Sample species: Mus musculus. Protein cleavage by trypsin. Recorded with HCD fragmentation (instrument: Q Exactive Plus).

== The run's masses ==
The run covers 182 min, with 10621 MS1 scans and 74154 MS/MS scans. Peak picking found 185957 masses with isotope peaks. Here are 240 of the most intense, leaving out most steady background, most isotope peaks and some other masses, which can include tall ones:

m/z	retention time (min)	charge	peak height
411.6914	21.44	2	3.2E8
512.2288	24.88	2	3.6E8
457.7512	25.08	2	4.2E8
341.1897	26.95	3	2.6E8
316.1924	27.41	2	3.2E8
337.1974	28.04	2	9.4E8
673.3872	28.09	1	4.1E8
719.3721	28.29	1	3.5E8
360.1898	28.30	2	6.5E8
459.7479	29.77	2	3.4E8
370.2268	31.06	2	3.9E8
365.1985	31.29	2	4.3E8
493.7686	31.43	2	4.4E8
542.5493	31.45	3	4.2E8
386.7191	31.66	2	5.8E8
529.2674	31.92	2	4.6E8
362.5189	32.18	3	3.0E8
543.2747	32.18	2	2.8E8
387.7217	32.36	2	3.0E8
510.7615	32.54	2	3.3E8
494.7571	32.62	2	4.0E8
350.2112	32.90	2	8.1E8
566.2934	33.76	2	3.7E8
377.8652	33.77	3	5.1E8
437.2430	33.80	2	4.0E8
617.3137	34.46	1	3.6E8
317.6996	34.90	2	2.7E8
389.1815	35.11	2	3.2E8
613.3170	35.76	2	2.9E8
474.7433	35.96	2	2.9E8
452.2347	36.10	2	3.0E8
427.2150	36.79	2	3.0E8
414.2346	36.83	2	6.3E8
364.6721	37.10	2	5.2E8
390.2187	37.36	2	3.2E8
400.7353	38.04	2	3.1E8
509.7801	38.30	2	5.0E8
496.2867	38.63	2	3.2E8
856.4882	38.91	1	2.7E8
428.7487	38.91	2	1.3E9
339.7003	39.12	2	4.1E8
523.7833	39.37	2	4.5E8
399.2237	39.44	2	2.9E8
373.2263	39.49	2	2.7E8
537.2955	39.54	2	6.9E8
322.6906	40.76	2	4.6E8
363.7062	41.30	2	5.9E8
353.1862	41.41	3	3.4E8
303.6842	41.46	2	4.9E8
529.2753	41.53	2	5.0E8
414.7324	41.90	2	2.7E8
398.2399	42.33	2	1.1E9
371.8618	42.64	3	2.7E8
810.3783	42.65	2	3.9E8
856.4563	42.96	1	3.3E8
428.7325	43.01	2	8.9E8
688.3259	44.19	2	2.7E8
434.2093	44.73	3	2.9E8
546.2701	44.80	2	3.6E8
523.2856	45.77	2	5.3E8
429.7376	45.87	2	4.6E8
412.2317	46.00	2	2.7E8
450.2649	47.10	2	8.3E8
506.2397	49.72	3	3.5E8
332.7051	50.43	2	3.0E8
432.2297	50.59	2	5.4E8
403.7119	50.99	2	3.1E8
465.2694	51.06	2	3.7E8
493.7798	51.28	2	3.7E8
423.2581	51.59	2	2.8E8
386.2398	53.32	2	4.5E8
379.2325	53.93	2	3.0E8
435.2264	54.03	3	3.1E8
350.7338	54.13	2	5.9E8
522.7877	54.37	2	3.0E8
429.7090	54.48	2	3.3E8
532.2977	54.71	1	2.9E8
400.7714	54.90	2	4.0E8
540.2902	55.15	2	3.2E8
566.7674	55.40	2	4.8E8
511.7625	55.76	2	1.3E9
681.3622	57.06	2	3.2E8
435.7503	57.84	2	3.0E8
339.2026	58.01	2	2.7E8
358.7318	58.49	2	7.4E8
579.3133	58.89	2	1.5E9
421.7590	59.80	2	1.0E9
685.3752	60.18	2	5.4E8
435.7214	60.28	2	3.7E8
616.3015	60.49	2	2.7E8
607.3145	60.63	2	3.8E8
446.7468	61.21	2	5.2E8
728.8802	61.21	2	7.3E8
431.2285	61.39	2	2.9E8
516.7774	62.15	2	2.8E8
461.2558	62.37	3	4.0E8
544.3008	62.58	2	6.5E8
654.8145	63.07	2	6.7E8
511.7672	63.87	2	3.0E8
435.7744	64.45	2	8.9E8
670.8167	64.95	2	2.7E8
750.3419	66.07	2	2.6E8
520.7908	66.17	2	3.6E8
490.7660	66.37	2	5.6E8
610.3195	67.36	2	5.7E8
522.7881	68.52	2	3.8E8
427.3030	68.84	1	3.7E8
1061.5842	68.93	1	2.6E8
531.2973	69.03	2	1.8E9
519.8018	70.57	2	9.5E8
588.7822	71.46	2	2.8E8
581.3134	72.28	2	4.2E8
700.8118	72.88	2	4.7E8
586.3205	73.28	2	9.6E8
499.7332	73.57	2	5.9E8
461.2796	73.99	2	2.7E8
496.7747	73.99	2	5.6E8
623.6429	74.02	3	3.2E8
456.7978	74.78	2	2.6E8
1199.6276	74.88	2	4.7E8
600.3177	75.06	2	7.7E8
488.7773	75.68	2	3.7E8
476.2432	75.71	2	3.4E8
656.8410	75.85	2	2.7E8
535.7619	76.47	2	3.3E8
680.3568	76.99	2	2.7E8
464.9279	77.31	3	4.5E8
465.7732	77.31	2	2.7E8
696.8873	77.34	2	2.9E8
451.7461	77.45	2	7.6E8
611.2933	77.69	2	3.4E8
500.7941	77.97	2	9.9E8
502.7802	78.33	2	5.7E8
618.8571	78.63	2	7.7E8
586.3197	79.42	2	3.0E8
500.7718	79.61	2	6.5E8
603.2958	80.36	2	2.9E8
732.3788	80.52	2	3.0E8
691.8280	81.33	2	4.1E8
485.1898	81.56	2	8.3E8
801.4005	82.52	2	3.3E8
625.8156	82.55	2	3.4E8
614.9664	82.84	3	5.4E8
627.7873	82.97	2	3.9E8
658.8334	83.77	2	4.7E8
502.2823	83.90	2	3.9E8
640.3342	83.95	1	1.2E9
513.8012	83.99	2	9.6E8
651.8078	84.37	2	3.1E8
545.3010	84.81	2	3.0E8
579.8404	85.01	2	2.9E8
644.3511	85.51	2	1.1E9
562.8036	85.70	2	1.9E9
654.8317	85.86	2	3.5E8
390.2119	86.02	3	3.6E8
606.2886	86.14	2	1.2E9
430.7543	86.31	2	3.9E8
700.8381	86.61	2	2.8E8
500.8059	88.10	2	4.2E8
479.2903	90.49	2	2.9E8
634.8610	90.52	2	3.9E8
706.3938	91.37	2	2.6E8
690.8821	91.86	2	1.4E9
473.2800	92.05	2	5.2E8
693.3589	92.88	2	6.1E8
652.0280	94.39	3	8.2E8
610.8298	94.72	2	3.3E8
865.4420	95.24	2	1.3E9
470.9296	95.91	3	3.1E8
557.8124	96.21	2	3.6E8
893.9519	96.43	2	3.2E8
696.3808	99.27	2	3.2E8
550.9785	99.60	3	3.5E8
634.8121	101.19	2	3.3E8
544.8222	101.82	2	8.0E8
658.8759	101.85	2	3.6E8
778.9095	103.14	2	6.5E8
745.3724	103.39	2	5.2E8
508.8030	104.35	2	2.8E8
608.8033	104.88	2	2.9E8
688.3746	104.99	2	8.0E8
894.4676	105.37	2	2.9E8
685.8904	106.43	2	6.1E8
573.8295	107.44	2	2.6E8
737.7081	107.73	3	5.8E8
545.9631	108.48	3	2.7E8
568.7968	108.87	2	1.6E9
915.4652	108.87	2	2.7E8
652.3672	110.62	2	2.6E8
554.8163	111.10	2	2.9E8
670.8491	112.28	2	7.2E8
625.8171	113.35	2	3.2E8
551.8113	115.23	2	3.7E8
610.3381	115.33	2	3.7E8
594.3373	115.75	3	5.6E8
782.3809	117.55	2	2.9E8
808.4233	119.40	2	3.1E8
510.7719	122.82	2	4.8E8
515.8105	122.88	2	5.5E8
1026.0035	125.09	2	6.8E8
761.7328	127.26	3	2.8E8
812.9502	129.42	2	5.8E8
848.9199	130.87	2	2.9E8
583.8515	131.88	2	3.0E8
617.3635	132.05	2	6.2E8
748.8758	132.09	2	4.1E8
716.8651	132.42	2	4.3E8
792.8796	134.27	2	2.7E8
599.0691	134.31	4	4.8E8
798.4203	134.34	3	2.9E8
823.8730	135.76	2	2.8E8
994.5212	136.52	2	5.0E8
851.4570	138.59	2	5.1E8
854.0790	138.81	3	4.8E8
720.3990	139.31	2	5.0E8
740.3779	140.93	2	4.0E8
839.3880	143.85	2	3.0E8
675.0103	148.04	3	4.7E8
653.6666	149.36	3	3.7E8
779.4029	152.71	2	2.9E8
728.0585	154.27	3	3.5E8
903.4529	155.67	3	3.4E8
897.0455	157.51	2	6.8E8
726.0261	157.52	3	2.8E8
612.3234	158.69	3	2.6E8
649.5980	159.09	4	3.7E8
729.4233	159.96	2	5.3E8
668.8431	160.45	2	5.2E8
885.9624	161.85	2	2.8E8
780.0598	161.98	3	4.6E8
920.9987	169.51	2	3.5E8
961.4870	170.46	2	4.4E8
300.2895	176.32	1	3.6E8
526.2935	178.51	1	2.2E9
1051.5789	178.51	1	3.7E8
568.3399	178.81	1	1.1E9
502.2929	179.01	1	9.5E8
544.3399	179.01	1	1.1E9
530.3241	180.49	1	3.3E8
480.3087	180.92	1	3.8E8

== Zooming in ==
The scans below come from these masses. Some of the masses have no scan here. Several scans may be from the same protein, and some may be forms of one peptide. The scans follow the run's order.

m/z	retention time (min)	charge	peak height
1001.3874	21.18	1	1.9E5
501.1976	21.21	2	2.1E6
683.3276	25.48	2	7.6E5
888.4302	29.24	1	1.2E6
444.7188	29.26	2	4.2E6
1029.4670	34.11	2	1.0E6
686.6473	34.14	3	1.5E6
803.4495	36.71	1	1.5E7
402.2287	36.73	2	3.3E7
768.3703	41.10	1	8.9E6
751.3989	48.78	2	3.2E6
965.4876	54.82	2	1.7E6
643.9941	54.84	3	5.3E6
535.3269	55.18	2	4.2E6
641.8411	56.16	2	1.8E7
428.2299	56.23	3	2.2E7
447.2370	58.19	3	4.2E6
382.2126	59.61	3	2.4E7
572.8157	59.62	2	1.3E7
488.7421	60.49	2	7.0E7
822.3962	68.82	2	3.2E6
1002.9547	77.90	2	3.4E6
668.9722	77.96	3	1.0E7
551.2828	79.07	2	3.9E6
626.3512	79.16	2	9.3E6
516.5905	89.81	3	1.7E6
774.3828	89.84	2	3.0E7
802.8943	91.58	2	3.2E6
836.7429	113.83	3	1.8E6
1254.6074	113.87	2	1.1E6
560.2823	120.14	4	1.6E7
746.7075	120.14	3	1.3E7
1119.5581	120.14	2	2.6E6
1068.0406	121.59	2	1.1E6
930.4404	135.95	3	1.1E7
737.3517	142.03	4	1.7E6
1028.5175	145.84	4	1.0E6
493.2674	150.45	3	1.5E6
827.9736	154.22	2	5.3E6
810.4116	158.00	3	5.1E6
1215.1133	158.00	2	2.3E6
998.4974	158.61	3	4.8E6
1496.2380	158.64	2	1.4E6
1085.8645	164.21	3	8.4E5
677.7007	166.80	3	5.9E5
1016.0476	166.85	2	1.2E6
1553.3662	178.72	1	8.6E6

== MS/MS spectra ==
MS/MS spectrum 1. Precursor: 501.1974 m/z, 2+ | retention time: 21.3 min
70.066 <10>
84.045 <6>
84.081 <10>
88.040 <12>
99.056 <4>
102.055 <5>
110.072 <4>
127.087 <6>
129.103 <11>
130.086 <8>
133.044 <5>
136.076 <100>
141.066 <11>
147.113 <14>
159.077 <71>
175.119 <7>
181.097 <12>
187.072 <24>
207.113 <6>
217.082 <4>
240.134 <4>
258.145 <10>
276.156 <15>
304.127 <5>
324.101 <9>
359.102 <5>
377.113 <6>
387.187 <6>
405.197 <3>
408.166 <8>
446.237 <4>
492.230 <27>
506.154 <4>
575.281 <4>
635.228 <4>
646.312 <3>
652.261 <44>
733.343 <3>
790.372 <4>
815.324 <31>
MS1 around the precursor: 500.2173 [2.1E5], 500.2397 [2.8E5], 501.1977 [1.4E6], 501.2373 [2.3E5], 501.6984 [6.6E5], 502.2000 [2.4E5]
ID: DAYC(cam)SEEK (secure)
From: Microtubule-associated protein 1B (Map1b, P14873)
Fragment assignments: y1 at 147.113, y2 at 276.156, y3 at 405.197, y4 at 492.230, y5 at 652.261, y6 at 815.324, y6++ at 408.166, b2 at 187.072, y1-H2O at 129.103, y1-NH3 at 130.086, y2-H2O at 258.145, y3-H2O at 387.187, y5-NH3 at 635.228, a1 at 88.040, a2 at 159.077, int. SE at 217.082, int. YC(cam) at 324.101, int. C(cam)SE-H2O at 359.102, int. C(cam)SE at 377.113, int. C(cam)SEE at 506.154, imm(E-H2O) at 84.045, imm(K-NH3) at 84.081, imm(E) at 102.055, imm(C(cam)) at 133.044, imm(Y) at 136.076

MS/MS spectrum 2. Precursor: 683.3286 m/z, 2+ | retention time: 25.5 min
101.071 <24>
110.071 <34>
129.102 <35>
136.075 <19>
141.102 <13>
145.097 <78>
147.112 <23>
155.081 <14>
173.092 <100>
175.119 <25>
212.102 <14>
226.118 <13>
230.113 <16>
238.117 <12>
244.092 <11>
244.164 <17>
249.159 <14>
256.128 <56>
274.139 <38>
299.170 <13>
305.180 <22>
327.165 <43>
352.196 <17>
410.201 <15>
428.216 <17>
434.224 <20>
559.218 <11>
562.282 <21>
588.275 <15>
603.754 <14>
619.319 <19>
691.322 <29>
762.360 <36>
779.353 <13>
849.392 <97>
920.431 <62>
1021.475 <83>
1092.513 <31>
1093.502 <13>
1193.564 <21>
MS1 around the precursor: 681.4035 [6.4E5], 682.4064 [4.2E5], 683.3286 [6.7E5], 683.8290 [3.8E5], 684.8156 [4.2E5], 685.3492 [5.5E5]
ID: TATATASAEQEGTK (secure)
From: Intercellular adhesion molecule 5 (Icam5, Q60625)
Fragment assignments: y1 at 147.112, y3 at 305.180, y4 at 434.224, y5 at 562.282, y6 at 691.322, y7 at 762.360, y8 at 849.392, y9 at 920.431, y10 at 1021.475, y11 at 1092.513, y12 at 1193.564, b2 at 173.092, b3 at 274.139, y1-H2O at 129.102, y12-H2O++ at 588.275, b2-H2O at 155.081, b3-H2O at 256.128, b4-H2O at 327.165, b5-H2O at 428.216, a2 at 145.097, int. ASA-H2O at 212.102, int. ASA at 230.113, imm(Q) at 101.071

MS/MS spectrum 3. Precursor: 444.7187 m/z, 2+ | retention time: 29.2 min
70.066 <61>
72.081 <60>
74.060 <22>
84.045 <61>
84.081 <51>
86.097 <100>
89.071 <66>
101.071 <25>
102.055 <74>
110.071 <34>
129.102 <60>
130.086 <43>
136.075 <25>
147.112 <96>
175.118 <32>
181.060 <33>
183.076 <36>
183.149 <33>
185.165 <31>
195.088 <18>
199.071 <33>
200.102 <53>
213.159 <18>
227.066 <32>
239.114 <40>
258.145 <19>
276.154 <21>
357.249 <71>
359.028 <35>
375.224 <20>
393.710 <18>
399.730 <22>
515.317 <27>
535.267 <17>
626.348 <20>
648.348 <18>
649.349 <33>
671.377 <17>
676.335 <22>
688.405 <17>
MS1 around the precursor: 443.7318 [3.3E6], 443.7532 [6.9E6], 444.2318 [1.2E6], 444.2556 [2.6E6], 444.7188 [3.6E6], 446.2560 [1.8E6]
ID: EDEGTPIK (probable)
From: Sodium channel protein type 2 subunit alpha (Scn2a, B1AWN6)
Fragment assignments: y1 at 147.112, y3 at 357.249, y5 at 515.317, y1-H2O at 129.102, y1-NH3 at 130.086, y6-H2O at 626.348, b2-H2O at 227.066, a1 at 102.055, imm(P) at 70.066, imm(T) at 74.060, imm(E-H2O) at 84.045, imm(K-NH3) at 84.081, imm(L/I) at 86.097

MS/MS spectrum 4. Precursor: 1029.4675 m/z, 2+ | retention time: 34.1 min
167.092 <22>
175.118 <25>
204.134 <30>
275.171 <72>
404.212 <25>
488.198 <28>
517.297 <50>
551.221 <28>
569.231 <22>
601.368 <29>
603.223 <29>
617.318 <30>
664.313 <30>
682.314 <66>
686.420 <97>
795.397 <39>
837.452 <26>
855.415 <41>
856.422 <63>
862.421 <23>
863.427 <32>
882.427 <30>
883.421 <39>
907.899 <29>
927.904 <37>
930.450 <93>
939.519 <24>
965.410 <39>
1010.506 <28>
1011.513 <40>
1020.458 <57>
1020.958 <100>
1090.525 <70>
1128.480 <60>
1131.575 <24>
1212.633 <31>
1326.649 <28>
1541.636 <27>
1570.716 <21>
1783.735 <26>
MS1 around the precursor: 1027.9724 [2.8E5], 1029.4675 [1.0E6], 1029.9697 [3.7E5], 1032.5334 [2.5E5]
ID: KDEDDENGPKPNSDLEAGK (secure)
From: Sodium channel protein type 2 subunit alpha (Scn2a, B1AWN6)
Fragment assignments: y2 at 204.134, y3 at 275.171, y4 at 404.212, y5 at 517.297, y9 at 930.450, y12 at 1212.633, y13 at 1326.649, y15 at 1570.716, y17++ at 907.899, y18++ at 965.410, b4 at 488.198, b5 at 603.223, b10 at 1128.480, b14 at 1541.636, b16 at 1783.735, b17++ at 927.904, p-H2O++ at 1020.458, p-NH3++ at 1020.958

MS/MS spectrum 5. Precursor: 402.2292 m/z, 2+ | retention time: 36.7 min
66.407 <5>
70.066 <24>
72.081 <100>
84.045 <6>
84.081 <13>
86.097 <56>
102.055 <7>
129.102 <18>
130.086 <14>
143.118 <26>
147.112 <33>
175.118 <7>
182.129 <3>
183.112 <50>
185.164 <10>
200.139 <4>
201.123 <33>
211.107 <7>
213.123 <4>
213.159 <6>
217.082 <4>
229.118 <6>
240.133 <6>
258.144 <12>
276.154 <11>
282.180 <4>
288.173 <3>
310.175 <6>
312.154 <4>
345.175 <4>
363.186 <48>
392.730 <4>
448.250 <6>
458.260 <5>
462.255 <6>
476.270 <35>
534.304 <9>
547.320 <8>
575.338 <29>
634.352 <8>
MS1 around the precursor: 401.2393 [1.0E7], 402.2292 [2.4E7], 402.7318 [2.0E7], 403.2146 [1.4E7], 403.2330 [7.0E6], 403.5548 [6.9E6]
ID: EVVLSEK (probable)
Fragment assignments: y1 at 147.112, y2 at 276.154, y3 at 363.186, y4 at 476.270, y5 at 575.338, y5++ at 288.173, b2 at 229.118, y1-H2O at 129.102, y1-NH3 at 130.086, y2-H2O at 258.144, y3-H2O at 345.175, y4-H2O at 458.260, b2-H2O at 211.107, b3-H2O at 310.175, a1 at 102.055, a2 at 201.123, int. VL-CO at 185.164, int. VL at 213.159, int. SE at 217.082, imm(V) at 72.081, imm(E-H2O) at 84.045, imm(K-NH3) at 84.081, imm(L/I) at 86.097

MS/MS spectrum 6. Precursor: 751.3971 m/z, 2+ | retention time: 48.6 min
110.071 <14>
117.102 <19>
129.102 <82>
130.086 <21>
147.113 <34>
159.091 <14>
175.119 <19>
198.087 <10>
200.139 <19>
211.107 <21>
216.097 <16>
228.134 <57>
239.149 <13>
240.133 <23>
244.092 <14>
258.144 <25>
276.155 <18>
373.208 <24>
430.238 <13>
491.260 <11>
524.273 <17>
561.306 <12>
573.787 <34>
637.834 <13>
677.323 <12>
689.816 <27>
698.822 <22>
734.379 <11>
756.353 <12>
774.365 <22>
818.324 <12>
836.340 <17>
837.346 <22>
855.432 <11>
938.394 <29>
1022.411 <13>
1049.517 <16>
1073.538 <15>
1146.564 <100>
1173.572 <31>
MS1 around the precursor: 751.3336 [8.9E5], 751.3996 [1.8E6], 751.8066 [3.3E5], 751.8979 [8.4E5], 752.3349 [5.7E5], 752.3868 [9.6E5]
ID: VQKPPTDVTYPEK (secure)
From: NADH:ubiquinone oxidoreductase core subunit V3 (Ndufv3, Q3U422)
Fragment assignments: y1 at 147.113, y2 at 276.155, y3 at 373.208, y9 at 1049.517, y10 at 1146.564, y10++ at 573.787, y11++ at 637.834, b2 at 228.134, y1-H2O at 129.102, y1-NH3 at 130.086, y2-H2O at 258.144, b2-NH3 at 211.107, a2 at 200.139

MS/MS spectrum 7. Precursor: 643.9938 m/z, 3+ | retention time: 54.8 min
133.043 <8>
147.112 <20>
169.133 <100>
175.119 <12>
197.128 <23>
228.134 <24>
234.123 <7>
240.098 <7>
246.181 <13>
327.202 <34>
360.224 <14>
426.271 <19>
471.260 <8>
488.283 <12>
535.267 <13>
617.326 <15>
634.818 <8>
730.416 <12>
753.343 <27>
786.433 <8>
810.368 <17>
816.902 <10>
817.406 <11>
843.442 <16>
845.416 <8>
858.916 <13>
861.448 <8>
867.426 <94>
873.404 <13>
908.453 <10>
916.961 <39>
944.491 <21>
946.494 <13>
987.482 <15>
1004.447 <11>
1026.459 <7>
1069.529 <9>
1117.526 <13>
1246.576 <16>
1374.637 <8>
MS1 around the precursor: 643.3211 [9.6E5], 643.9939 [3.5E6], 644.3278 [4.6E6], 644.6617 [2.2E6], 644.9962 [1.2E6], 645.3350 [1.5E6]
ID: PVTSRPQSSEMLEQNVK (secure)
From: NADH:ubiquinone oxidoreductase core subunit V3 (Ndufv3, Q3U422)
Fragment assignments: y1 at 147.112, y2 at 246.181, y3 at 360.224, y4 at 488.283, y5 at 617.326, y7 at 861.448, y14++ at 816.902, y15++ at 867.426, y16++ at 916.961, b2 at 197.128, b10 at 1069.529, b10++ at 535.267, y4-NH3 at 471.260, y7-H2O at 843.442, y15-NH3++ at 858.916, y16-NH3++ at 908.453, a2 at 169.133, y14++ iso1 at 817.406

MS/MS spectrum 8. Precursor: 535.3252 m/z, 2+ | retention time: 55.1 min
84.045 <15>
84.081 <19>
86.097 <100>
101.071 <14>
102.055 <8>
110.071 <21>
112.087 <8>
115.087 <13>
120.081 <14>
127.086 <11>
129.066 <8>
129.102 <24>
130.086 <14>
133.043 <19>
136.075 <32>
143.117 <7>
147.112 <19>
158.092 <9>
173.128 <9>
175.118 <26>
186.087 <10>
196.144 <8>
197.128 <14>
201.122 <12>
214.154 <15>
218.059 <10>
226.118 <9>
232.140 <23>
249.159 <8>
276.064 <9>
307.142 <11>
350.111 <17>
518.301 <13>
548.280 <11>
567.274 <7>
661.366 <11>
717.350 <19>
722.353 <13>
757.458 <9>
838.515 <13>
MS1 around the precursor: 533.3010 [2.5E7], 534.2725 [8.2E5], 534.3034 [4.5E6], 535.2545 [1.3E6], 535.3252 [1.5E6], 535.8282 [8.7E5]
ID: (cam)-RVVLLAEGR (outside chance)
From: S-adenosylhomocysteine hydrolase-like protein 1 (Ahcyl1, Q80SW1), if the peptide is right
Fragment assignments: y1 at 175.118, y2 at 232.140, y7 at 757.458, b7 at 838.515, y1-NH3 at 158.092, imm(E-H2O) at 84.045, imm(L/I) at 86.097, imm(E) at 102.055, imm(R-NH3) at 112.087

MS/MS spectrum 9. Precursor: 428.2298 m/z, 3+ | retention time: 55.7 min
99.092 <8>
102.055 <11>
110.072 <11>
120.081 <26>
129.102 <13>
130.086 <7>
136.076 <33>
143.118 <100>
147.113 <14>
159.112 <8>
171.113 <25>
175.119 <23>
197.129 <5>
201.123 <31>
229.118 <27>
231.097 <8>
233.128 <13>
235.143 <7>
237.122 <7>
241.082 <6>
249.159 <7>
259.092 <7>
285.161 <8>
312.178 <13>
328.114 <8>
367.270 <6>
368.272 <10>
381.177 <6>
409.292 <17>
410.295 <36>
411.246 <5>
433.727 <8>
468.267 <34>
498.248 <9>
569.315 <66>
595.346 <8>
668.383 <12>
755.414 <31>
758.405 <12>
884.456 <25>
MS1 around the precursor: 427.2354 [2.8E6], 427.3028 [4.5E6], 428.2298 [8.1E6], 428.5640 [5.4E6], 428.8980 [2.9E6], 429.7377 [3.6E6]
ID: GIVEESVTGVHR (secure)
From: S-adenosylhomocysteine hydrolase-like protein 1 (Ahcyl1, Q80SW1) (or a close relative)
Fragment assignments: y1 at 175.119, y2 at 312.178, y3 at 411.246, y4 at 468.267, y5 at 569.315, y5++ at 285.161, y6 at 668.383, y7 at 755.414, y8 at 884.456, b2 at 171.113, y8-H2O++ at 433.727, y9-H2O++ at 498.248, a2 at 143.118, int. VT at 201.123, int. VE at 229.118, int. EE-CO at 231.097, int. EE-H2O at 241.082, int. EE at 259.092, imm(E) at 102.055, imm(H) at 110.072

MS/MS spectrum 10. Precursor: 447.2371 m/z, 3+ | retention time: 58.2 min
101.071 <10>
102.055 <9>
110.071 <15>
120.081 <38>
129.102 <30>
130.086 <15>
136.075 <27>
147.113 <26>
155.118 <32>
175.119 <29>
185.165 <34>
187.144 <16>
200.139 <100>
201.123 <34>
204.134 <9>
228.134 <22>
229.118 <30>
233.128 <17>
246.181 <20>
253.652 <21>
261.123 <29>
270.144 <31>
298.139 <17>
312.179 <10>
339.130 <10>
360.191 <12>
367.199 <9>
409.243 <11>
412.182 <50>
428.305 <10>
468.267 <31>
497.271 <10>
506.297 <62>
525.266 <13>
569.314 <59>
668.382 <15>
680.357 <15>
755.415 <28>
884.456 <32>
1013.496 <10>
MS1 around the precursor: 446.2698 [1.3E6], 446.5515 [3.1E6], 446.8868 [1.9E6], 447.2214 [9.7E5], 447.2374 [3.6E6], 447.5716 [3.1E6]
Compared with scan 9, the neutral mass is about 57.02 Da heavier. Recurring here: scan 9's y1, y2, y4, y5, y6, y7 and y8. Shifted by that mass: scan 9's b2 to 228.134.
ID: (cam)-GIVEESVTGVHR (favoured)
From: S-adenosylhomocysteine hydrolase-like protein 1 (Ahcyl1, Q80SW1) (or a close relative), if the peptide is right
Fragment assignments: y1 at 175.119, y2 at 312.179, y4 at 468.267, y5 at 569.314, y6 at 668.382, y7 at 755.415, y8 at 884.456, y9 at 1013.496, b2 at 228.134, a2 at 200.139, imm(E) at 102.055, imm(H) at 110.071

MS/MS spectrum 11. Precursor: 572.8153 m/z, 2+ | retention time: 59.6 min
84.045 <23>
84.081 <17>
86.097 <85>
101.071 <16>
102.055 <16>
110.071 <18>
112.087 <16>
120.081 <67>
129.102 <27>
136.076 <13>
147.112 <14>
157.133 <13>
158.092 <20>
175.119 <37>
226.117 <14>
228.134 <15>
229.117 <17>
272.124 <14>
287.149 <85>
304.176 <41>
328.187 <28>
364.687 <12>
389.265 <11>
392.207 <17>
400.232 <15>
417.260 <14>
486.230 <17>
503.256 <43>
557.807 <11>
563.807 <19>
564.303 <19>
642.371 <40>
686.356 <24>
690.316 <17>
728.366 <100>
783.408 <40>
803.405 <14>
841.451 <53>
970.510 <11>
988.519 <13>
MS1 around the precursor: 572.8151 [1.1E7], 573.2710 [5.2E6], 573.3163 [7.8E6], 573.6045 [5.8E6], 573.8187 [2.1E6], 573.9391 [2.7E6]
ID: FRLPQPSSGR (probable)
From: NADH:ubiquinone oxidoreductase core subunit V3 (Ndufv3, Q3U422)
Fragment assignments: y1 at 175.119, y5 at 503.256, y7 at 728.366, y7++ at 364.687, y8 at 841.451, b2 at 304.176, b3 at 417.260, b5 at 642.371, b9 at 970.510, y1-NH3 at 158.092, y5-NH3 at 486.230, b2-NH3 at 287.149, b3-NH3 at 400.232, a3 at 389.265, p-H2O++ at 563.807, p-NH3++ at 564.303, int. PQ at 226.117, int. PSS at 272.124, imm(Q-NH3) at 84.045, imm(L/I) at 86.097, imm(Q) at 101.071, imm(R-NH3) at 112.087, imm(F) at 120.081

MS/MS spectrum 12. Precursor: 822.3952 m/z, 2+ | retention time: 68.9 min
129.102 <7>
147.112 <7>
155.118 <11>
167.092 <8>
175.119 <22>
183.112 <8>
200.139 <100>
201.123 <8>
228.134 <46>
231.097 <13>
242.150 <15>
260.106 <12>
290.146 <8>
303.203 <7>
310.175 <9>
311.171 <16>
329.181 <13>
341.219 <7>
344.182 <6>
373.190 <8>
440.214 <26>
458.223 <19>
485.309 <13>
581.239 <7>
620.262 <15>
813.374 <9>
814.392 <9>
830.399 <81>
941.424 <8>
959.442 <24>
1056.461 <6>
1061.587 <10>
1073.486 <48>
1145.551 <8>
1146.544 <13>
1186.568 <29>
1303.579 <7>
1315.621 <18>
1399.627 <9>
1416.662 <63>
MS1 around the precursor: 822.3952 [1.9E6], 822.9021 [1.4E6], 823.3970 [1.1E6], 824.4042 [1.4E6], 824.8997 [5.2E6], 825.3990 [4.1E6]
ID: (cam)-AVTELNEPLSNEDR (favoured)
From: 14-3-3 protein eta (Ywhah, P68510), if the peptide is right
Fragment assignments: y1 at 175.119, y2 at 290.146, y5 at 620.262, y7 at 830.399, y8 at 959.442, y9 at 1073.486, y10 at 1186.568, y11 at 1315.621, y12 at 1416.662, b2 at 228.134, b3 at 329.181, b4 at 458.223, b7 at 814.392, y7-NH3 at 813.374, y8-H2O at 941.424, y9-NH3 at 1056.461, y12-NH3 at 1399.627, b3-H2O at 311.171, b4-H2O at 440.214, a2 at 200.139, int. VT-H2O at 183.112, int. VT at 201.123, int. TE at 231.097, int. TEL at 344.182

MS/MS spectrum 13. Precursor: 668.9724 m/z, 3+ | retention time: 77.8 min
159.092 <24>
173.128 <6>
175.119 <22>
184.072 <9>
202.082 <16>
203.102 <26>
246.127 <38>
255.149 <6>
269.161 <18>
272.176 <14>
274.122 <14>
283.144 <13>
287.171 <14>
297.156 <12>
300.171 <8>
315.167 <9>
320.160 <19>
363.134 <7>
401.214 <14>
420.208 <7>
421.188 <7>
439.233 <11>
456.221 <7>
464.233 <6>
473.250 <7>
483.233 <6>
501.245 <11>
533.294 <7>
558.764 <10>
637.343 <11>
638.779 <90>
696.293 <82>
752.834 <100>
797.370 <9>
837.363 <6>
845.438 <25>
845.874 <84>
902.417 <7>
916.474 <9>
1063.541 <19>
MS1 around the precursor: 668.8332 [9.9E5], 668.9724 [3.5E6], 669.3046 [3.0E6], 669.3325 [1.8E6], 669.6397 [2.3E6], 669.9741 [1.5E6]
ID: GGSLWLN(deam)C(cam)STNC(cam)PRPER (secure)
From: Intercellular adhesion molecule 5 (Icam5, Q60625)
Fragment assignments: y1 at 175.119, y3 at 401.214, y9++ at 558.764, y10++ at 638.779, y11++ at 696.293, y12++ at 752.834, y13++ at 845.874, y14++ at 902.417, b3 at 202.082, b4 at 315.167, b5 at 501.245, y5-NH3 at 637.343, y6-NH3 at 797.370, y13-NH3++ at 837.363, b3-H2O at 184.072, b4-H2O at 297.156, b5-H2O at 483.233, a4 at 287.171, a5 at 473.250, int. LW-CO at 272.176, int. LW at 300.171, imm(W) at 159.092

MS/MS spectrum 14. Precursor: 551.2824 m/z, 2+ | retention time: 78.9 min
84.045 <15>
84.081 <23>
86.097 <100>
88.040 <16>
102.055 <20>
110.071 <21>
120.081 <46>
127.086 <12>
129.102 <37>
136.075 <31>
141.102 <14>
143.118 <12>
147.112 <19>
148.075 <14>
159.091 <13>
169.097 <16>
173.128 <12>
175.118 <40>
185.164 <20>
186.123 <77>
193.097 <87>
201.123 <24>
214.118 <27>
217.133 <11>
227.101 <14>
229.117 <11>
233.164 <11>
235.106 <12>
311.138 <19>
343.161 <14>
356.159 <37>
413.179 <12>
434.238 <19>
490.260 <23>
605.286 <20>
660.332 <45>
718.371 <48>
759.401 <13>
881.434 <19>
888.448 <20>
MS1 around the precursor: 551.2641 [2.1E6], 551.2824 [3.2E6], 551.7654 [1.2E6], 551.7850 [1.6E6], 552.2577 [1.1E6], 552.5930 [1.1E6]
ID: NVEVPEWTK (secure)
From: AP-3 complex subunit beta-2 (Ap3b2, Q9JME5)
Fragment assignments: y1 at 147.112, y3 at 434.238, y5 at 660.332, y6 at 759.401, y7 at 888.448, b2 at 214.118, b3 at 343.161, y1-H2O at 129.102, a2 at 186.123, int. PEW at 413.179, imm(E-H2O) at 84.045, imm(K-NH3) at 84.081, imm(E) at 102.055, imm(W) at 159.091

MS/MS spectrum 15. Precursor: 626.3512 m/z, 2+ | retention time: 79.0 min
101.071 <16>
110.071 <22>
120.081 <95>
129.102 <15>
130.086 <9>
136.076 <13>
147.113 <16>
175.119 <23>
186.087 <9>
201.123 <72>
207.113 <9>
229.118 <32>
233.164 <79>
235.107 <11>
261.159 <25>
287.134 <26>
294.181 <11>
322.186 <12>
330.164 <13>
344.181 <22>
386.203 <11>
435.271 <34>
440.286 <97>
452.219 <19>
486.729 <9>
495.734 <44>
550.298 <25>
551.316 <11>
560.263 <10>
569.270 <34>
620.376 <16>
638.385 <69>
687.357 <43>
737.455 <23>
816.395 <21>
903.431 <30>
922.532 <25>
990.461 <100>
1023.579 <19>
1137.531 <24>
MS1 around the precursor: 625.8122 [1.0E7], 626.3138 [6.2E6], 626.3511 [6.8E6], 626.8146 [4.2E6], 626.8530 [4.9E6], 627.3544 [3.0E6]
ID: DLTGQVPTPPVK (secure)
From: Microtubule-associated protein 1B (Map1b, P14873)
Fragment assignments: y1 at 147.113, y4 at 440.286, y6 at 638.385, y7 at 737.455, y9 at 922.532, y10 at 1023.579, b2 at 229.118, b3 at 330.164, y1-H2O at 129.102, y1-NH3 at 130.086, y6-H2O at 620.376, a2 at 201.123, int. TGQ at 287.134, int. PPV at 294.181, int. TGQV at 386.203, imm(Q) at 101.071
Probably mixed in: IFSSEHDIFR (2+, m/z 625.81): y1 at 175.119, b2 at 261.159, y2 at 322.186, y3 at 435.271, y4 at 550.298, y5 at 687.357, y6 at 816.395, y7 at 903.431, y8 at 990.461, y9 at 1137.531

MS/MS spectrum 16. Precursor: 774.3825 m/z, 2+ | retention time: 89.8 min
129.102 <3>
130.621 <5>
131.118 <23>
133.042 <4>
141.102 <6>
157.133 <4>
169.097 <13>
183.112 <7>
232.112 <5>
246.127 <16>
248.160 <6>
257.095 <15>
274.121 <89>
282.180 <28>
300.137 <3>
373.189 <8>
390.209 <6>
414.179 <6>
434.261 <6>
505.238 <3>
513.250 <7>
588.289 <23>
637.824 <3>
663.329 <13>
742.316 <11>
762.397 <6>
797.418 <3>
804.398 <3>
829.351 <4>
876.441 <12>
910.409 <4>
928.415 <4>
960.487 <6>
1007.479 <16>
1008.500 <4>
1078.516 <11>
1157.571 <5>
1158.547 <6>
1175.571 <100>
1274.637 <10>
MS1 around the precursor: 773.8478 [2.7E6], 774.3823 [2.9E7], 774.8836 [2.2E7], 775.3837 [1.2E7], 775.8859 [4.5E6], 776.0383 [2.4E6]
ID: LC(cam)VPAMNVNDSVTK (secure)
From: S-adenosylhomocysteine hydrolase-like protein 1 (Ahcyl1, Q80SW1) (or a close relative)
Fragment assignments: y2 at 248.160, y4 at 434.261, y6 at 663.329, y7 at 762.397, y8 at 876.441, y9 at 1007.479, y10 at 1078.516, y11 at 1175.571, y11++ at 588.289, y12 at 1274.637, y12++ at 637.824, b2 at 274.121, b3 at 373.189, y1-H2O at 129.102, y11-NH3 at 1158.547, a2 at 246.127, int. PA-CO at 141.102, int. PA at 169.097, int. PAM at 300.137, int. PAMN at 414.179, int. PAMNV at 513.250, imm(C(cam)) at 133.042
Probably mixed in: VASEQSSHATC(cam)TVGVWIDAGSR (3+, m/z 773.37): y4 at 390.209, y5 at 505.238, y7 at 804.398, y9 at 960.487

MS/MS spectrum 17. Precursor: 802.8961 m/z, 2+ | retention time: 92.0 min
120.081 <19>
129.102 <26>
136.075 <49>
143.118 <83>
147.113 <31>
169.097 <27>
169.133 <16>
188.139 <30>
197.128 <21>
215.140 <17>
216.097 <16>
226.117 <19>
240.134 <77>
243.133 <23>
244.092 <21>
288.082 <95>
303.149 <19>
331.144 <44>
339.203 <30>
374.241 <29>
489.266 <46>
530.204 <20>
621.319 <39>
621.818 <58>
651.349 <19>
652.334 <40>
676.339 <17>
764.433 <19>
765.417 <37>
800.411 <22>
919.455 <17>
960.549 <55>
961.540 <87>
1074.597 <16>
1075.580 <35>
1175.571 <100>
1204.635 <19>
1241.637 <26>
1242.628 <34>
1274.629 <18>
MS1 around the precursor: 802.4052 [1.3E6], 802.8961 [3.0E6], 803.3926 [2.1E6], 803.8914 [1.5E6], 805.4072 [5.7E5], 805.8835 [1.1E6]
ID: DGDLENPVLYNGAVK selected as M+1 (probable)
Fragment assignments: y1 at 147.113, y4 at 374.241, y6 at 651.349, y7 at 764.433, y9 at 960.549, y10 at 1074.597, b3 at 288.082, b5 at 530.204, y1-H2O at 129.102, imm(Y) at 136.075

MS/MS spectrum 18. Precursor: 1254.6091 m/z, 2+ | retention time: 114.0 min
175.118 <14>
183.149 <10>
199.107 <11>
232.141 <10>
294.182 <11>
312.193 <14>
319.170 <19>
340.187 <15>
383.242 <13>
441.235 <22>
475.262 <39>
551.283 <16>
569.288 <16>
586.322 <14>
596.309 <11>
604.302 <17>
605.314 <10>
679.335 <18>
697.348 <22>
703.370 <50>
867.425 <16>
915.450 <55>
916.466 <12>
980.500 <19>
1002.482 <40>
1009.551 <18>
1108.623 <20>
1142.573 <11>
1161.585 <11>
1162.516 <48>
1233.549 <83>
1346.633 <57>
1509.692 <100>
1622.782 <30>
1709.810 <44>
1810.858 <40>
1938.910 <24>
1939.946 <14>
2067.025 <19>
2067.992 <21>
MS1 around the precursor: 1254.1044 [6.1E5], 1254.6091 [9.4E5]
ID: TPLEGAQTSIYLAC(cam)SPDVEGVSGR selected as M+1 (secure)
From: Retinol dehydrogenase 14 (Rdh14, Q9ERI6)
Fragment assignments: y1 at 175.118, y2 at 232.141, y3 at 319.170, y5 at 475.262, y6 at 604.302, y7 at 703.370, y9 at 915.450, y10 at 1002.482, y11 at 1162.516, y12 at 1233.549, y13 at 1346.633, y14 at 1509.692, y15 at 1622.782, y16 at 1709.810, y17 at 1810.858, y18 at 1938.910, b2 at 199.107, b3 at 312.193, b4 at 441.235, b6 at 569.288, b7 at 697.348, b11 at 1161.585, b3-H2O at 294.182, b6-H2O at 551.283, b7-H2O at 679.335, b9-H2O at 867.425, b10-H2O at 980.500, int. PLE at 340.187

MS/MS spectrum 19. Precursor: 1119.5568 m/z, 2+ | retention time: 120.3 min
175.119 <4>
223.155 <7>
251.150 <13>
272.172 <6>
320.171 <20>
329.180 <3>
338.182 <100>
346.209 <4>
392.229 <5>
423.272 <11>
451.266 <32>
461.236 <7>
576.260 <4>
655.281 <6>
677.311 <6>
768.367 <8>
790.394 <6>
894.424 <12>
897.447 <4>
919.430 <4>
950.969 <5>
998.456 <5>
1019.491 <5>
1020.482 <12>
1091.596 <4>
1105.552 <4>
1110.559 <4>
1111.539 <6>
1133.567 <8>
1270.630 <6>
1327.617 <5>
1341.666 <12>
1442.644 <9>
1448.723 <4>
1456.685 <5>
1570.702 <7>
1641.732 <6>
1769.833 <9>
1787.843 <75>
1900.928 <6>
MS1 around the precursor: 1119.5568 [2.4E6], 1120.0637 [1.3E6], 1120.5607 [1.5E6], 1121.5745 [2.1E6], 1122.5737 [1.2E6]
ID: SLHLPSFDAHLTELTDDQAK (secure)
From: S-adenosylhomocysteine hydrolase-like protein 1 (Ahcyl1, Q80SW1)
Fragment assignments: y3 at 346.209, y4 at 461.236, y5 at 576.260, y6 at 677.311, y7 at 790.394, y8 at 919.430, y9 at 1020.482, y10 at 1133.567, y11 at 1270.630, y12 at 1341.666, y13 at 1456.685, y16 at 1787.843, y16++ at 894.424, y17 at 1900.928, y17++ at 950.969, y18++ at 1019.491, b3 at 338.182, b4 at 451.266, b8 at 897.447, b10 at 1105.552, b13 at 1448.723, y3-NH3 at 329.180, y16-H2O at 1769.833, b3-H2O at 320.171, a4 at 423.272, p-H2O++ at 1110.559, int. LH-CO at 223.155, int. LH at 251.150, int. PSFDAH at 655.281

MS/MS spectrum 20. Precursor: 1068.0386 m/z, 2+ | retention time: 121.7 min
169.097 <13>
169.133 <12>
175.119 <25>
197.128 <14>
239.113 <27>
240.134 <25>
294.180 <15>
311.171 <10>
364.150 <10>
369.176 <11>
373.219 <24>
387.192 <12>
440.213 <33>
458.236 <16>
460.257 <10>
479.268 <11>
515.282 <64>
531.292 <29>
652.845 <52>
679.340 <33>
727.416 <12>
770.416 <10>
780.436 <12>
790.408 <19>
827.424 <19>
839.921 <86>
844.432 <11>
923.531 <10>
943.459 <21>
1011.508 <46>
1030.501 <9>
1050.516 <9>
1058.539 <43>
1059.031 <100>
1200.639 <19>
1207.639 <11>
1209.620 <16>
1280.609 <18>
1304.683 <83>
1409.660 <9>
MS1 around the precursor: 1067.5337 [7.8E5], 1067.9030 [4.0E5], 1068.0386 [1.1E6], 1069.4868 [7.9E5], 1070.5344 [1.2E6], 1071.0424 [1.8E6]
ID: QLVDIREPETQPVC(cam)FFR selected as M+1 (favoured)
From: Intercellular adhesion molecule 5 (Icam5, Q60625), if the peptide is right
Fragment assignments: y1 at 175.119, y10 at 1280.609, y11 at 1409.660, y13++ at 839.921, p-H2O++ at 1058.539, p-NH3++ at 1059.031

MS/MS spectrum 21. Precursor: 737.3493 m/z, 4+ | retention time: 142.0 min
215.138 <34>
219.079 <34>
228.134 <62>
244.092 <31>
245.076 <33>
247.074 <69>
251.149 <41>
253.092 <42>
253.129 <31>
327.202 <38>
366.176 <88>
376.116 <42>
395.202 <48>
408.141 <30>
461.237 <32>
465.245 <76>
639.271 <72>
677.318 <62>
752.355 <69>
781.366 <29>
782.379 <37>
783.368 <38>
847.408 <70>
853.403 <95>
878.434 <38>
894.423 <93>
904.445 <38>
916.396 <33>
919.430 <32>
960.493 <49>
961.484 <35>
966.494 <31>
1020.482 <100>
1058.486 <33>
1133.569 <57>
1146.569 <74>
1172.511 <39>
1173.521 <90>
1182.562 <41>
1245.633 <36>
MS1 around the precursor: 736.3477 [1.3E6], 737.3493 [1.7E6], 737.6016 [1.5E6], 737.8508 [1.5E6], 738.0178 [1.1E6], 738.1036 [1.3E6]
Against scan 19, the neutral mass is about 708.27 Da heavier. Shared peaks include that scan's y4, y6, y8, y9, y10 and y16++.
ID: MDEYVASLHLPSFDAHLTELTDDQAK (probable)
From: S-adenosylhomocysteine hydrolase-like protein 1 (Ahcyl1, Q80SW1)
Fragment assignments: y4 at 461.237, y6 at 677.318, y8 at 919.430, y9 at 1020.482, y10 at 1133.569, y16++ at 894.423, b2 at 247.074, b3 at 376.116, y21-NH3++ at 1146.569, a2 at 219.079, int. DEY at 408.141

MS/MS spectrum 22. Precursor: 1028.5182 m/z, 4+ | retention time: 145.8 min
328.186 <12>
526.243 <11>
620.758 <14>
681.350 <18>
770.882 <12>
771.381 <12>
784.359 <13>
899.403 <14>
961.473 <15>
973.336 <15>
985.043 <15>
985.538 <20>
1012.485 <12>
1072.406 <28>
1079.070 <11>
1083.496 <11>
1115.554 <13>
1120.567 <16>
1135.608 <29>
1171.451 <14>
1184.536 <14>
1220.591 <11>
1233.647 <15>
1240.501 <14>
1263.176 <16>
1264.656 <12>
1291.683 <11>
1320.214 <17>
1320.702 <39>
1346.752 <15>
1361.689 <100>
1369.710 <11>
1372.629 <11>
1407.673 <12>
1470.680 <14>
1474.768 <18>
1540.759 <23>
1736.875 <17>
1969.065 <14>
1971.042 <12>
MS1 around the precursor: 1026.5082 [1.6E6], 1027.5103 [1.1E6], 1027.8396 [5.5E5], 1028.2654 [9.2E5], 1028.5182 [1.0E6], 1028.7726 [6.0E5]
ID: MHSAVDC(cam)N(deam)GVVSLVGGPSALTSPVGQLLPEGTTTETEIRK selected as M+2 (probable)
From: Sodium channel protein type 2 subunit alpha (Scn2a, B1AWN6)
Fragment assignments: y10 at 1135.608, y11 at 1264.656, y12 at 1361.689, y12++ at 681.350, y13 at 1474.768, y18 at 1969.065, y18++ at 985.043, y20++ at 1079.070, y24++ at 1263.176, y25++ at 1291.683, y26++ at 1320.214, y27++ at 1369.710, b5 at 526.243, b9 at 973.336, b10 at 1072.406, b14 at 1470.680, b12-H2O at 1240.501, b12-H2O++ at 620.758, b16-NH3++ at 784.359, y18++ iso1 at 985.538

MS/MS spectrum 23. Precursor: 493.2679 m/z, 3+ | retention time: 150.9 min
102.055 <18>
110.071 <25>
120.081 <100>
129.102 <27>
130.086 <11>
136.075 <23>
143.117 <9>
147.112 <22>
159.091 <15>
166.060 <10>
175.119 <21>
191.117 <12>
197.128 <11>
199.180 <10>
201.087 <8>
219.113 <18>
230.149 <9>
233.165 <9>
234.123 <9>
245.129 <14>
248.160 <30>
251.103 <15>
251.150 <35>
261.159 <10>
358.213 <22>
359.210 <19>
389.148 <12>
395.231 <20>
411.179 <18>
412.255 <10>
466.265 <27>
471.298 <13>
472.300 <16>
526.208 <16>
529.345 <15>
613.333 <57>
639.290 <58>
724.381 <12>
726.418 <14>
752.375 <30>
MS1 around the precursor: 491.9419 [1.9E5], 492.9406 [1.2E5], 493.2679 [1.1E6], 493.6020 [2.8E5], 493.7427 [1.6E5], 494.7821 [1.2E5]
ID: IHC(cam)LDILFAFTK (secure)
From: Sodium channel protein type 2 subunit alpha (Scn2a, B1AWN6) (or a close relative)
Fragment assignments: y1 at 147.112, y2 at 248.160, y3 at 395.231, y4 at 466.265, y5 at 613.333, y6 at 726.418, b2 at 251.150, b3 at 411.179, b5 at 639.290, b6 at 752.375, y1-H2O at 129.102, y1-NH3 at 130.086, y2-H2O at 230.149, a6 at 724.381, int. FA-CO at 191.117, int. FA at 219.113, int. LF-CO at 233.165, int. LF at 261.159, int. C(cam)LD at 389.148, int. HC(cam)LD at 526.208, imm(H) at 110.071, imm(F) at 120.081

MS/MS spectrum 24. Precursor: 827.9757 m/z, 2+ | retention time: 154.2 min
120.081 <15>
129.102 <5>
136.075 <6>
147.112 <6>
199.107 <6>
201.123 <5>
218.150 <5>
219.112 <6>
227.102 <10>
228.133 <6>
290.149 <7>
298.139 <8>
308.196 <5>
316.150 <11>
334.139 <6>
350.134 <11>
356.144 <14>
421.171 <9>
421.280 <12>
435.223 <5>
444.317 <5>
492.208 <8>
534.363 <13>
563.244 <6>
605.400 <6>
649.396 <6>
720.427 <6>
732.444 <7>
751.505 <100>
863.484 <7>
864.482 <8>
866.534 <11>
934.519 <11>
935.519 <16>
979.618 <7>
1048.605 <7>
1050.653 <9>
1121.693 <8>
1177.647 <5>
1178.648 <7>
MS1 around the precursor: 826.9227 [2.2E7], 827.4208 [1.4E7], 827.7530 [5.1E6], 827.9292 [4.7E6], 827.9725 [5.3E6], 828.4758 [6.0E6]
ID: LSDFAAALDPPLLIAK (secure)
From: Sodium channel protein type 2 subunit alpha (Scn2a, B1AWN6) (or a close relative)
Fragment assignments: y1 at 147.112, y2 at 218.150, y4 at 444.317, y7 at 751.505, y8 at 866.534, y9 at 979.618, y10 at 1050.653, y11 at 1121.693, b2 at 201.123, b3 at 316.150, y1-H2O at 129.102, b3-H2O at 298.139, int. FA at 219.112, int. FAA at 290.149, int. PPL at 308.196, int. DFA at 334.139, int. SDF at 350.134, int. SDFA at 421.171, int. PPLL at 421.280, int. PPLLI at 534.363, int. PPLLIA at 605.400, imm(F) at 120.081

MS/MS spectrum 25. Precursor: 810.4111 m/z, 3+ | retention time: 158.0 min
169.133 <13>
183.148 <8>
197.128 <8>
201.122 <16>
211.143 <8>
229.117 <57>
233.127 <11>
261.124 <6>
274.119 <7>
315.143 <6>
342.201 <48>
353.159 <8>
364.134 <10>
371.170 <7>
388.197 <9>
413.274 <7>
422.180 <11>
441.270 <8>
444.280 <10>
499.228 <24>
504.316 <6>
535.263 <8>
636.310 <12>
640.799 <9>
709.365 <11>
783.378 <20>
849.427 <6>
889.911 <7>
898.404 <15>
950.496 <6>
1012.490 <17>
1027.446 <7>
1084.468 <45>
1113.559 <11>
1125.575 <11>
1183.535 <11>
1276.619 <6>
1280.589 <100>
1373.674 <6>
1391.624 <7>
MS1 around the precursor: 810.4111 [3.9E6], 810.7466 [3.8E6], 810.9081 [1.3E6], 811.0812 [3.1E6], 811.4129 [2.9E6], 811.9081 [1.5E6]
ID: VELVPLPSWQPVGEN(deam)FTLSC(cam)R (secure)
From: Intercellular adhesion molecule 5 (Icam5, Q60625)
Fragment assignments: y3 at 422.180, y4 at 535.263, y5 at 636.310, y6 at 783.378, y7 at 898.404, y8 at 1027.446, y9 at 1084.468, y10 at 1183.535, y11 at 1280.589, y11++ at 640.799, y15++ at 889.911, b2 at 229.117, b3 at 342.201, b4 at 441.270, y12-NH3 at 1391.624, a2 at 201.122, a4 at 413.274, int. VP-CO at 169.133, int. PL-CO at 183.148, int. VP at 197.128, int. PL at 211.143, int. SW at 274.119, int. WQ at 315.143, int. PSW-H2O at 353.159, int. PSW at 371.170, int. PSWQ at 499.228, int. PLPSWQ at 709.365

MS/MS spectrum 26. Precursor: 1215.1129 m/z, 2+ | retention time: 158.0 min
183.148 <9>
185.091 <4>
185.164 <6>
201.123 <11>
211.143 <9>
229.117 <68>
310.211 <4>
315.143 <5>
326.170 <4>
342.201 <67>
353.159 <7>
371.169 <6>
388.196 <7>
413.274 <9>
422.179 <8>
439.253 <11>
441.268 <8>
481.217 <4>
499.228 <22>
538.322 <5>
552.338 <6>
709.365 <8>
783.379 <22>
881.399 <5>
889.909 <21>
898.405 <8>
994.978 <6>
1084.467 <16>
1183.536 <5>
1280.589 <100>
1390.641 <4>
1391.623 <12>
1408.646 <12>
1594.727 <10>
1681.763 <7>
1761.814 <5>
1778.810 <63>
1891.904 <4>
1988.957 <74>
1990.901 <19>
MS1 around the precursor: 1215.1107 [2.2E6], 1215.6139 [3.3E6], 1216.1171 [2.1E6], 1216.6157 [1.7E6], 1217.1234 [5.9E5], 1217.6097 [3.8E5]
The same neutral mass as scan 25, in a different charge state and at about the same time. The peaks in common include scan 25's b4, y3, y6, y7, y9, y10, y11 and y15++.
ID: VELVPLPSWQPVGEN(deam)FTLSC(cam)R (secure)
From: Intercellular adhesion molecule 5 (Icam5, Q60625)
Fragment assignments: y3 at 422.179, y6 at 783.379, y7 at 898.405, y9 at 1084.467, y10 at 1183.536, y11 at 1280.589, y12 at 1408.646, y13 at 1594.727, y14 at 1681.763, y15 at 1778.810, y15++ at 889.909, y16 at 1891.904, y17 at 1988.957, y17++ at 994.978, b2 at 229.117, b3 at 342.201, b4 at 441.268, b5 at 538.322, y12-H2O at 1390.641, y12-NH3 at 1391.623, a2 at 201.123, a4 at 413.274, int. PL-CO at 183.148, int. PS at 185.091, int. PL at 211.143, int. LVP at 310.211, int. WQ at 315.143, int. PSW-H2O at 353.159, int. PSW at 371.169, int. ELVP at 439.253, int. PSWQ at 499.228, int. PLPSWQ at 709.365

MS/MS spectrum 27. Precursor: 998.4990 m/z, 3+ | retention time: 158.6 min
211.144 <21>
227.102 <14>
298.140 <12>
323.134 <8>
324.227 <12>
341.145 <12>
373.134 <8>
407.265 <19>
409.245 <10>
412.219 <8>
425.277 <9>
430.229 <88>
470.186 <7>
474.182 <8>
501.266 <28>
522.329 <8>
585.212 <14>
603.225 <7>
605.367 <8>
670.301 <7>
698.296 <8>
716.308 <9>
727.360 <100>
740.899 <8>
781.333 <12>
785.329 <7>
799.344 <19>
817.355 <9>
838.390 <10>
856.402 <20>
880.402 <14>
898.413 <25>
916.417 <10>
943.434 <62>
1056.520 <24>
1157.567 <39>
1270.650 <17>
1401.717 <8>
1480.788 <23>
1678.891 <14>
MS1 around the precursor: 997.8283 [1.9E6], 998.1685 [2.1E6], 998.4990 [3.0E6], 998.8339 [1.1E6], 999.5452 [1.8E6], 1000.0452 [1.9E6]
ID: ETQEN(deam)LTVYSFPTPLLTLSEPEAPEGK selected as M+2 (probable)
From: Intercellular adhesion molecule 5 (Icam5, Q60625)
Fragment assignments: y4 at 430.229, y5 at 501.266, y7 at 727.360, y8 at 856.402, y9 at 943.434, y10 at 1056.520, y11 at 1157.567, y12 at 1270.650, y14 at 1480.788, y14++ at 740.899, y16 at 1678.891, b5 at 603.225, b6 at 716.308, b7 at 817.355, b8 at 916.417, y4-H2O at 412.219, y8-H2O at 838.390, b3-H2O at 341.145, b4-H2O at 470.186, b5-H2O at 585.212, b6-H2O at 698.296, b7-H2O at 799.344, b8-H2O at 898.413, int. PL at 211.144, int. EP at 227.102, int. PEA at 298.140, int. PLL at 324.227, int. QEN(deam) at 373.134, int. PTPL at 409.245, int. TPLL at 425.277, int. TQEN(deam) at 474.182, int. PTPLL at 522.329

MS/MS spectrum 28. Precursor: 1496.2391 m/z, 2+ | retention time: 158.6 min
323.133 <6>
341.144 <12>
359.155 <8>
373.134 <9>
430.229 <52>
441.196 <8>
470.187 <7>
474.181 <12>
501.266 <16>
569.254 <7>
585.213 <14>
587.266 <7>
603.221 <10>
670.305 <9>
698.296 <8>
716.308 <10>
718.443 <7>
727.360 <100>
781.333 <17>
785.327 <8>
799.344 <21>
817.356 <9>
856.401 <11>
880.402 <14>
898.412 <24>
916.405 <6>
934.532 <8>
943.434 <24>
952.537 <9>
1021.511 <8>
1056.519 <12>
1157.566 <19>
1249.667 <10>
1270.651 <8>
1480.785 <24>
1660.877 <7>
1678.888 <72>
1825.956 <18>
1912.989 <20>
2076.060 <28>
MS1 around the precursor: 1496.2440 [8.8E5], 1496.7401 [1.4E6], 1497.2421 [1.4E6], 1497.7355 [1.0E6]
ID: ETQEN(deam)LTVYSFPTPLLTLSEPEAPEGK (secure)
From: Intercellular adhesion molecule 5 (Icam5, Q60625)
Fragment assignments: y4 at 430.229, y5 at 501.266, y7 at 727.360, y8 at 856.401, y9 at 943.434, y10 at 1056.519, y11 at 1157.566, y12 at 1270.651, y14 at 1480.785, y16 at 1678.888, y17 at 1825.956, y18 at 1912.989, y19 at 2076.060, b3 at 359.155, b5 at 603.221, b6 at 716.308, b7 at 817.356, y16-H2O at 1660.877, b3-H2O at 341.144, b4-H2O at 470.187, b5-H2O at 585.213, b6-H2O at 698.296, b7-H2O at 799.344, b8-H2O at 898.412, int. QEN(deam) at 373.134, int. TQEN(deam) at 474.181

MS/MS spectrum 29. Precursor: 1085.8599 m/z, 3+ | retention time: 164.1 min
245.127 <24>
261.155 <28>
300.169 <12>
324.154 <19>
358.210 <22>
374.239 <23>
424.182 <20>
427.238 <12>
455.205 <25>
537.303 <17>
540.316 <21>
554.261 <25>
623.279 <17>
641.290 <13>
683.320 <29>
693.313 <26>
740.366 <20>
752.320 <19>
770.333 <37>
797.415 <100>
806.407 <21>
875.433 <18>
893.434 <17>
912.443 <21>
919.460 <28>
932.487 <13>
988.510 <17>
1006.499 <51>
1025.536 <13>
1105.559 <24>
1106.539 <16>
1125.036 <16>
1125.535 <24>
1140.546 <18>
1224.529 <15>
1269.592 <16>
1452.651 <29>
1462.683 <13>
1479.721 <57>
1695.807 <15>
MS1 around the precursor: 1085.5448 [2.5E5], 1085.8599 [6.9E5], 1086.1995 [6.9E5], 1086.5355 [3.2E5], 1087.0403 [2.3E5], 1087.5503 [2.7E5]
ID: SLPFIYGDIPPEMVSEPLEDLDPYYINK selected as M+1 (probable)
From: Sodium channel protein type 2 subunit alpha (Scn2a, B1AWN6)
Fragment assignments: y2 at 261.155, y3 at 374.239, y4 at 537.303, y6 at 797.415, y7 at 912.443, y8 at 1025.536, y9 at 1140.546, y10 at 1269.592, y12 at 1479.721, y12++ at 740.366, y14 at 1695.807, y19++ at 1125.036, b8 at 893.434, y11-NH3++ at 683.320, y12-NH3 at 1462.683, b4-H2O at 427.238, b5-H2O at 540.316, b8-H2O at 875.433, b9-H2O at 988.510, int. PF at 245.127, int. PPE at 324.154, int. LPF at 358.210, int. PYY at 424.182, int. YYIN at 554.261, int. PPEMVS at 641.290, y19++ iso1 at 1125.535

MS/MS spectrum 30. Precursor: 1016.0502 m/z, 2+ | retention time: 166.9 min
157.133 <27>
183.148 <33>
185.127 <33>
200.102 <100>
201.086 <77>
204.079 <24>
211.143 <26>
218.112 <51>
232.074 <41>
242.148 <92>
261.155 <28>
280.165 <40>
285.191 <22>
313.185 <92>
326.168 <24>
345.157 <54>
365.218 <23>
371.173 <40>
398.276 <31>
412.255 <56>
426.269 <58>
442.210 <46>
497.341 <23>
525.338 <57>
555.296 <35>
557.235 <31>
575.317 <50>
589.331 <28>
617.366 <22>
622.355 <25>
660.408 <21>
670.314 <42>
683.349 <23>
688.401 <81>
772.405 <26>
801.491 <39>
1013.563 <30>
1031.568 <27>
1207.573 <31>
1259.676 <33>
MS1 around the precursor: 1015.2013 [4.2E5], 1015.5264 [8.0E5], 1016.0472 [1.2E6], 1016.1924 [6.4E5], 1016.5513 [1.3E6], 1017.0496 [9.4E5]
ID: ALGAIVYITEIDPIC(cam)ALQA (secure)
From: S-adenosylhomocysteine hydrolase-like protein 1 (Ahcyl1, Q80SW1)
Fragment assignments: y2 at 218.112, y7 at 772.405, b2 at 185.127, b3 at 242.148, b4 at 313.185, b5 at 426.269, b6 at 525.338, b7 at 688.401, b8 at 801.491, b10 at 1031.568, b12 at 1259.676, y2-H2O at 200.102, y2-NH3 at 201.086, b10-H2O at 1013.563, a2 at 157.133, a4 at 285.191, a5 at 398.276, a6 at 497.341, a7 at 660.408, int. PI-CO at 183.148, int. C(cam)A-CO at 204.079, int. PI at 211.143, int. C(cam)A at 232.074, int. IDP at 326.168, int. IC(cam)A at 345.157, int. PIC(cam) at 371.173, int. PIC(cam)A at 442.210, int. PIC(cam)AL at 555.296, int. PIC(cam)ALQ at 683.349

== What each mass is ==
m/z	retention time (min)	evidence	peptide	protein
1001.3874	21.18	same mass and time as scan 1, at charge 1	DAYC(cam)SEEK	Map1b
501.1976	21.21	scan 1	DAYC(cam)SEEK	Map1b
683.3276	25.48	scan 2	TATATASAEQEGTK	Icam5
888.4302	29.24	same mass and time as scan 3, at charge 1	EDEGTPIK	Scn2a
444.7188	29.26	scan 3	EDEGTPIK	Scn2a
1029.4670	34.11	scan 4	KDEDDENGPKPNSDLEAGK	Scn2a
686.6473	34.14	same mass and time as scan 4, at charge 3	KDEDDENGPKPNSDLEAGK	Scn2a
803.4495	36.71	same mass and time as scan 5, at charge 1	EVVLSEK	-
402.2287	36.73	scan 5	EVVLSEK	-
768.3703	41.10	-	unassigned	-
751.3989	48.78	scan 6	VQKPPTDVTYPEK	Ndufv3
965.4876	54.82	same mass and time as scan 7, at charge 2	PVTSRPQSSEMLEQNVK	Ndufv3
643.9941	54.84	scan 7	PVTSRPQSSEMLEQNVK	Ndufv3
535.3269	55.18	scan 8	(cam)-RVVLLAEGR (only a guess)	Ahcyl1, if the peptide is right
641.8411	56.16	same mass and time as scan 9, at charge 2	GIVEESVTGVHR	Ahcyl1 (or a close relative)
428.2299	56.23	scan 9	GIVEESVTGVHR	Ahcyl1 (or a close relative)
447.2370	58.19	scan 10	(cam)-GIVEESVTGVHR (uncertain)	Ahcyl1 (or a close relative), if the peptide is right
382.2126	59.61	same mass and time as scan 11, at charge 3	FRLPQPSSGR	Ndufv3
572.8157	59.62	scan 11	FRLPQPSSGR	Ndufv3
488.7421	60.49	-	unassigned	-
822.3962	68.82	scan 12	(cam)-AVTELNEPLSNEDR (uncertain)	Ywhah, if the peptide is right
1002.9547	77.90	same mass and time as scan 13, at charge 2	GGSLWLN(deam)C(cam)STNC(cam)PRPER	Icam5
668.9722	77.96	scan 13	GGSLWLN(deam)C(cam)STNC(cam)PRPER	Icam5
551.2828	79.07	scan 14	NVEVPEWTK	Ap3b2
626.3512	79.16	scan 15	DLTGQVPTPPVK	Map1b
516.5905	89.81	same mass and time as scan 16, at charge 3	LC(cam)VPAMNVNDSVTK	Ahcyl1 (or a close relative)
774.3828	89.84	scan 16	LC(cam)VPAMNVNDSVTK	Ahcyl1 (or a close relative)
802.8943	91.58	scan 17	DGDLENPVLYNGAVK selected as M+1	-
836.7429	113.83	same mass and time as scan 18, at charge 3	TPLEGAQTSIYLAC(cam)SPDVEGVSGR selected as M+1	Rdh14
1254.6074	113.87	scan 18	TPLEGAQTSIYLAC(cam)SPDVEGVSGR selected as M+1	Rdh14
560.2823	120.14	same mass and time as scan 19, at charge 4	SLHLPSFDAHLTELTDDQAK	Ahcyl1
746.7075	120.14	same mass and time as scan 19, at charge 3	SLHLPSFDAHLTELTDDQAK	Ahcyl1
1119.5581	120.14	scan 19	SLHLPSFDAHLTELTDDQAK	Ahcyl1
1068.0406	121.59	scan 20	QLVDIREPETQPVC(cam)FFR selected as M+1 (uncertain)	Icam5, if the peptide is right
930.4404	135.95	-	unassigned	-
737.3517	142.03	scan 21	MDEYVASLHLPSFDAHLTELTDDQAK	Ahcyl1
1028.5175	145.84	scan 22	MHSAVDC(cam)N(deam)GVVSLVGGPSALTSPVGQLLPEGTTTETEIRK selected as M+2	Scn2a
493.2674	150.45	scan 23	IHC(cam)LDILFAFTK	Scn2a (or a close relative)
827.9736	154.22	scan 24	LSDFAAALDPPLLIAK	Scn2a (or a close relative)
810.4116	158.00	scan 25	VELVPLPSWQPVGEN(deam)FTLSC(cam)R	Icam5
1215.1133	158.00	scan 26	VELVPLPSWQPVGEN(deam)FTLSC(cam)R	Icam5
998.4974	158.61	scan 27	ETQEN(deam)LTVYSFPTPLLTLSEPEAPEGK selected as M+2	Icam5
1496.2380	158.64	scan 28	ETQEN(deam)LTVYSFPTPLLTLSEPEAPEGK	Icam5
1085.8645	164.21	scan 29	SLPFIYGDIPPEMVSEPLEDLDPYYINK selected as M+1	Scn2a
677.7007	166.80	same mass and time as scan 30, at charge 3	ALGAIVYITEIDPIC(cam)ALQA	Ahcyl1
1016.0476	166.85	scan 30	ALGAIVYITEIDPIC(cam)ALQA	Ahcyl1
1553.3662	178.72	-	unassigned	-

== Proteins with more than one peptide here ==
- Scans 1 and 15: 2 peptides of Microtubule-associated protein 1B (Map1b, P14873). These scans cover residues 520-531 and 1221-1228 of its 2464 residues.
- Scans 2, 13, 25, 26, 27 and 28: 4 peptides of Intercellular adhesion molecule 5 (Icam5, Q60625). These scans cover residues 48-64, 123-143, 285-298 and 312-338 of its 917 residues. Scan 20 may belong here too.
- Scans 3, 4, 22, 23, 24 and 29: 6 peptides of Sodium channel protein type 2 subunit alpha (Scn2a, B1AWN6). These scans cover residues 42-88, 644-683, 1819-1834, 1853-1864 and 1940-1947 of its 2006 residues. 2 of the peptides could also come from a close relative.
- Scans 6, 7 and 11: 3 peptides of NADH:ubiquinone oxidoreductase core subunit V3 (Ndufv3, Q3U422). These scans cover residues 212-224, 246-262 and 454-463 of its 468 residues.
- Scans 9, 16, 19, 21 and 30: 5 peptides of S-adenosylhomocysteine hydrolase-like protein 1 (Ahcyl1, Q80SW1). These scans cover residues 250-261, 271-284, 332-350 and 488-513 of its 530 residues. 2 of the peptides could also come from a close relative. Scans 8 and 10 may belong here too.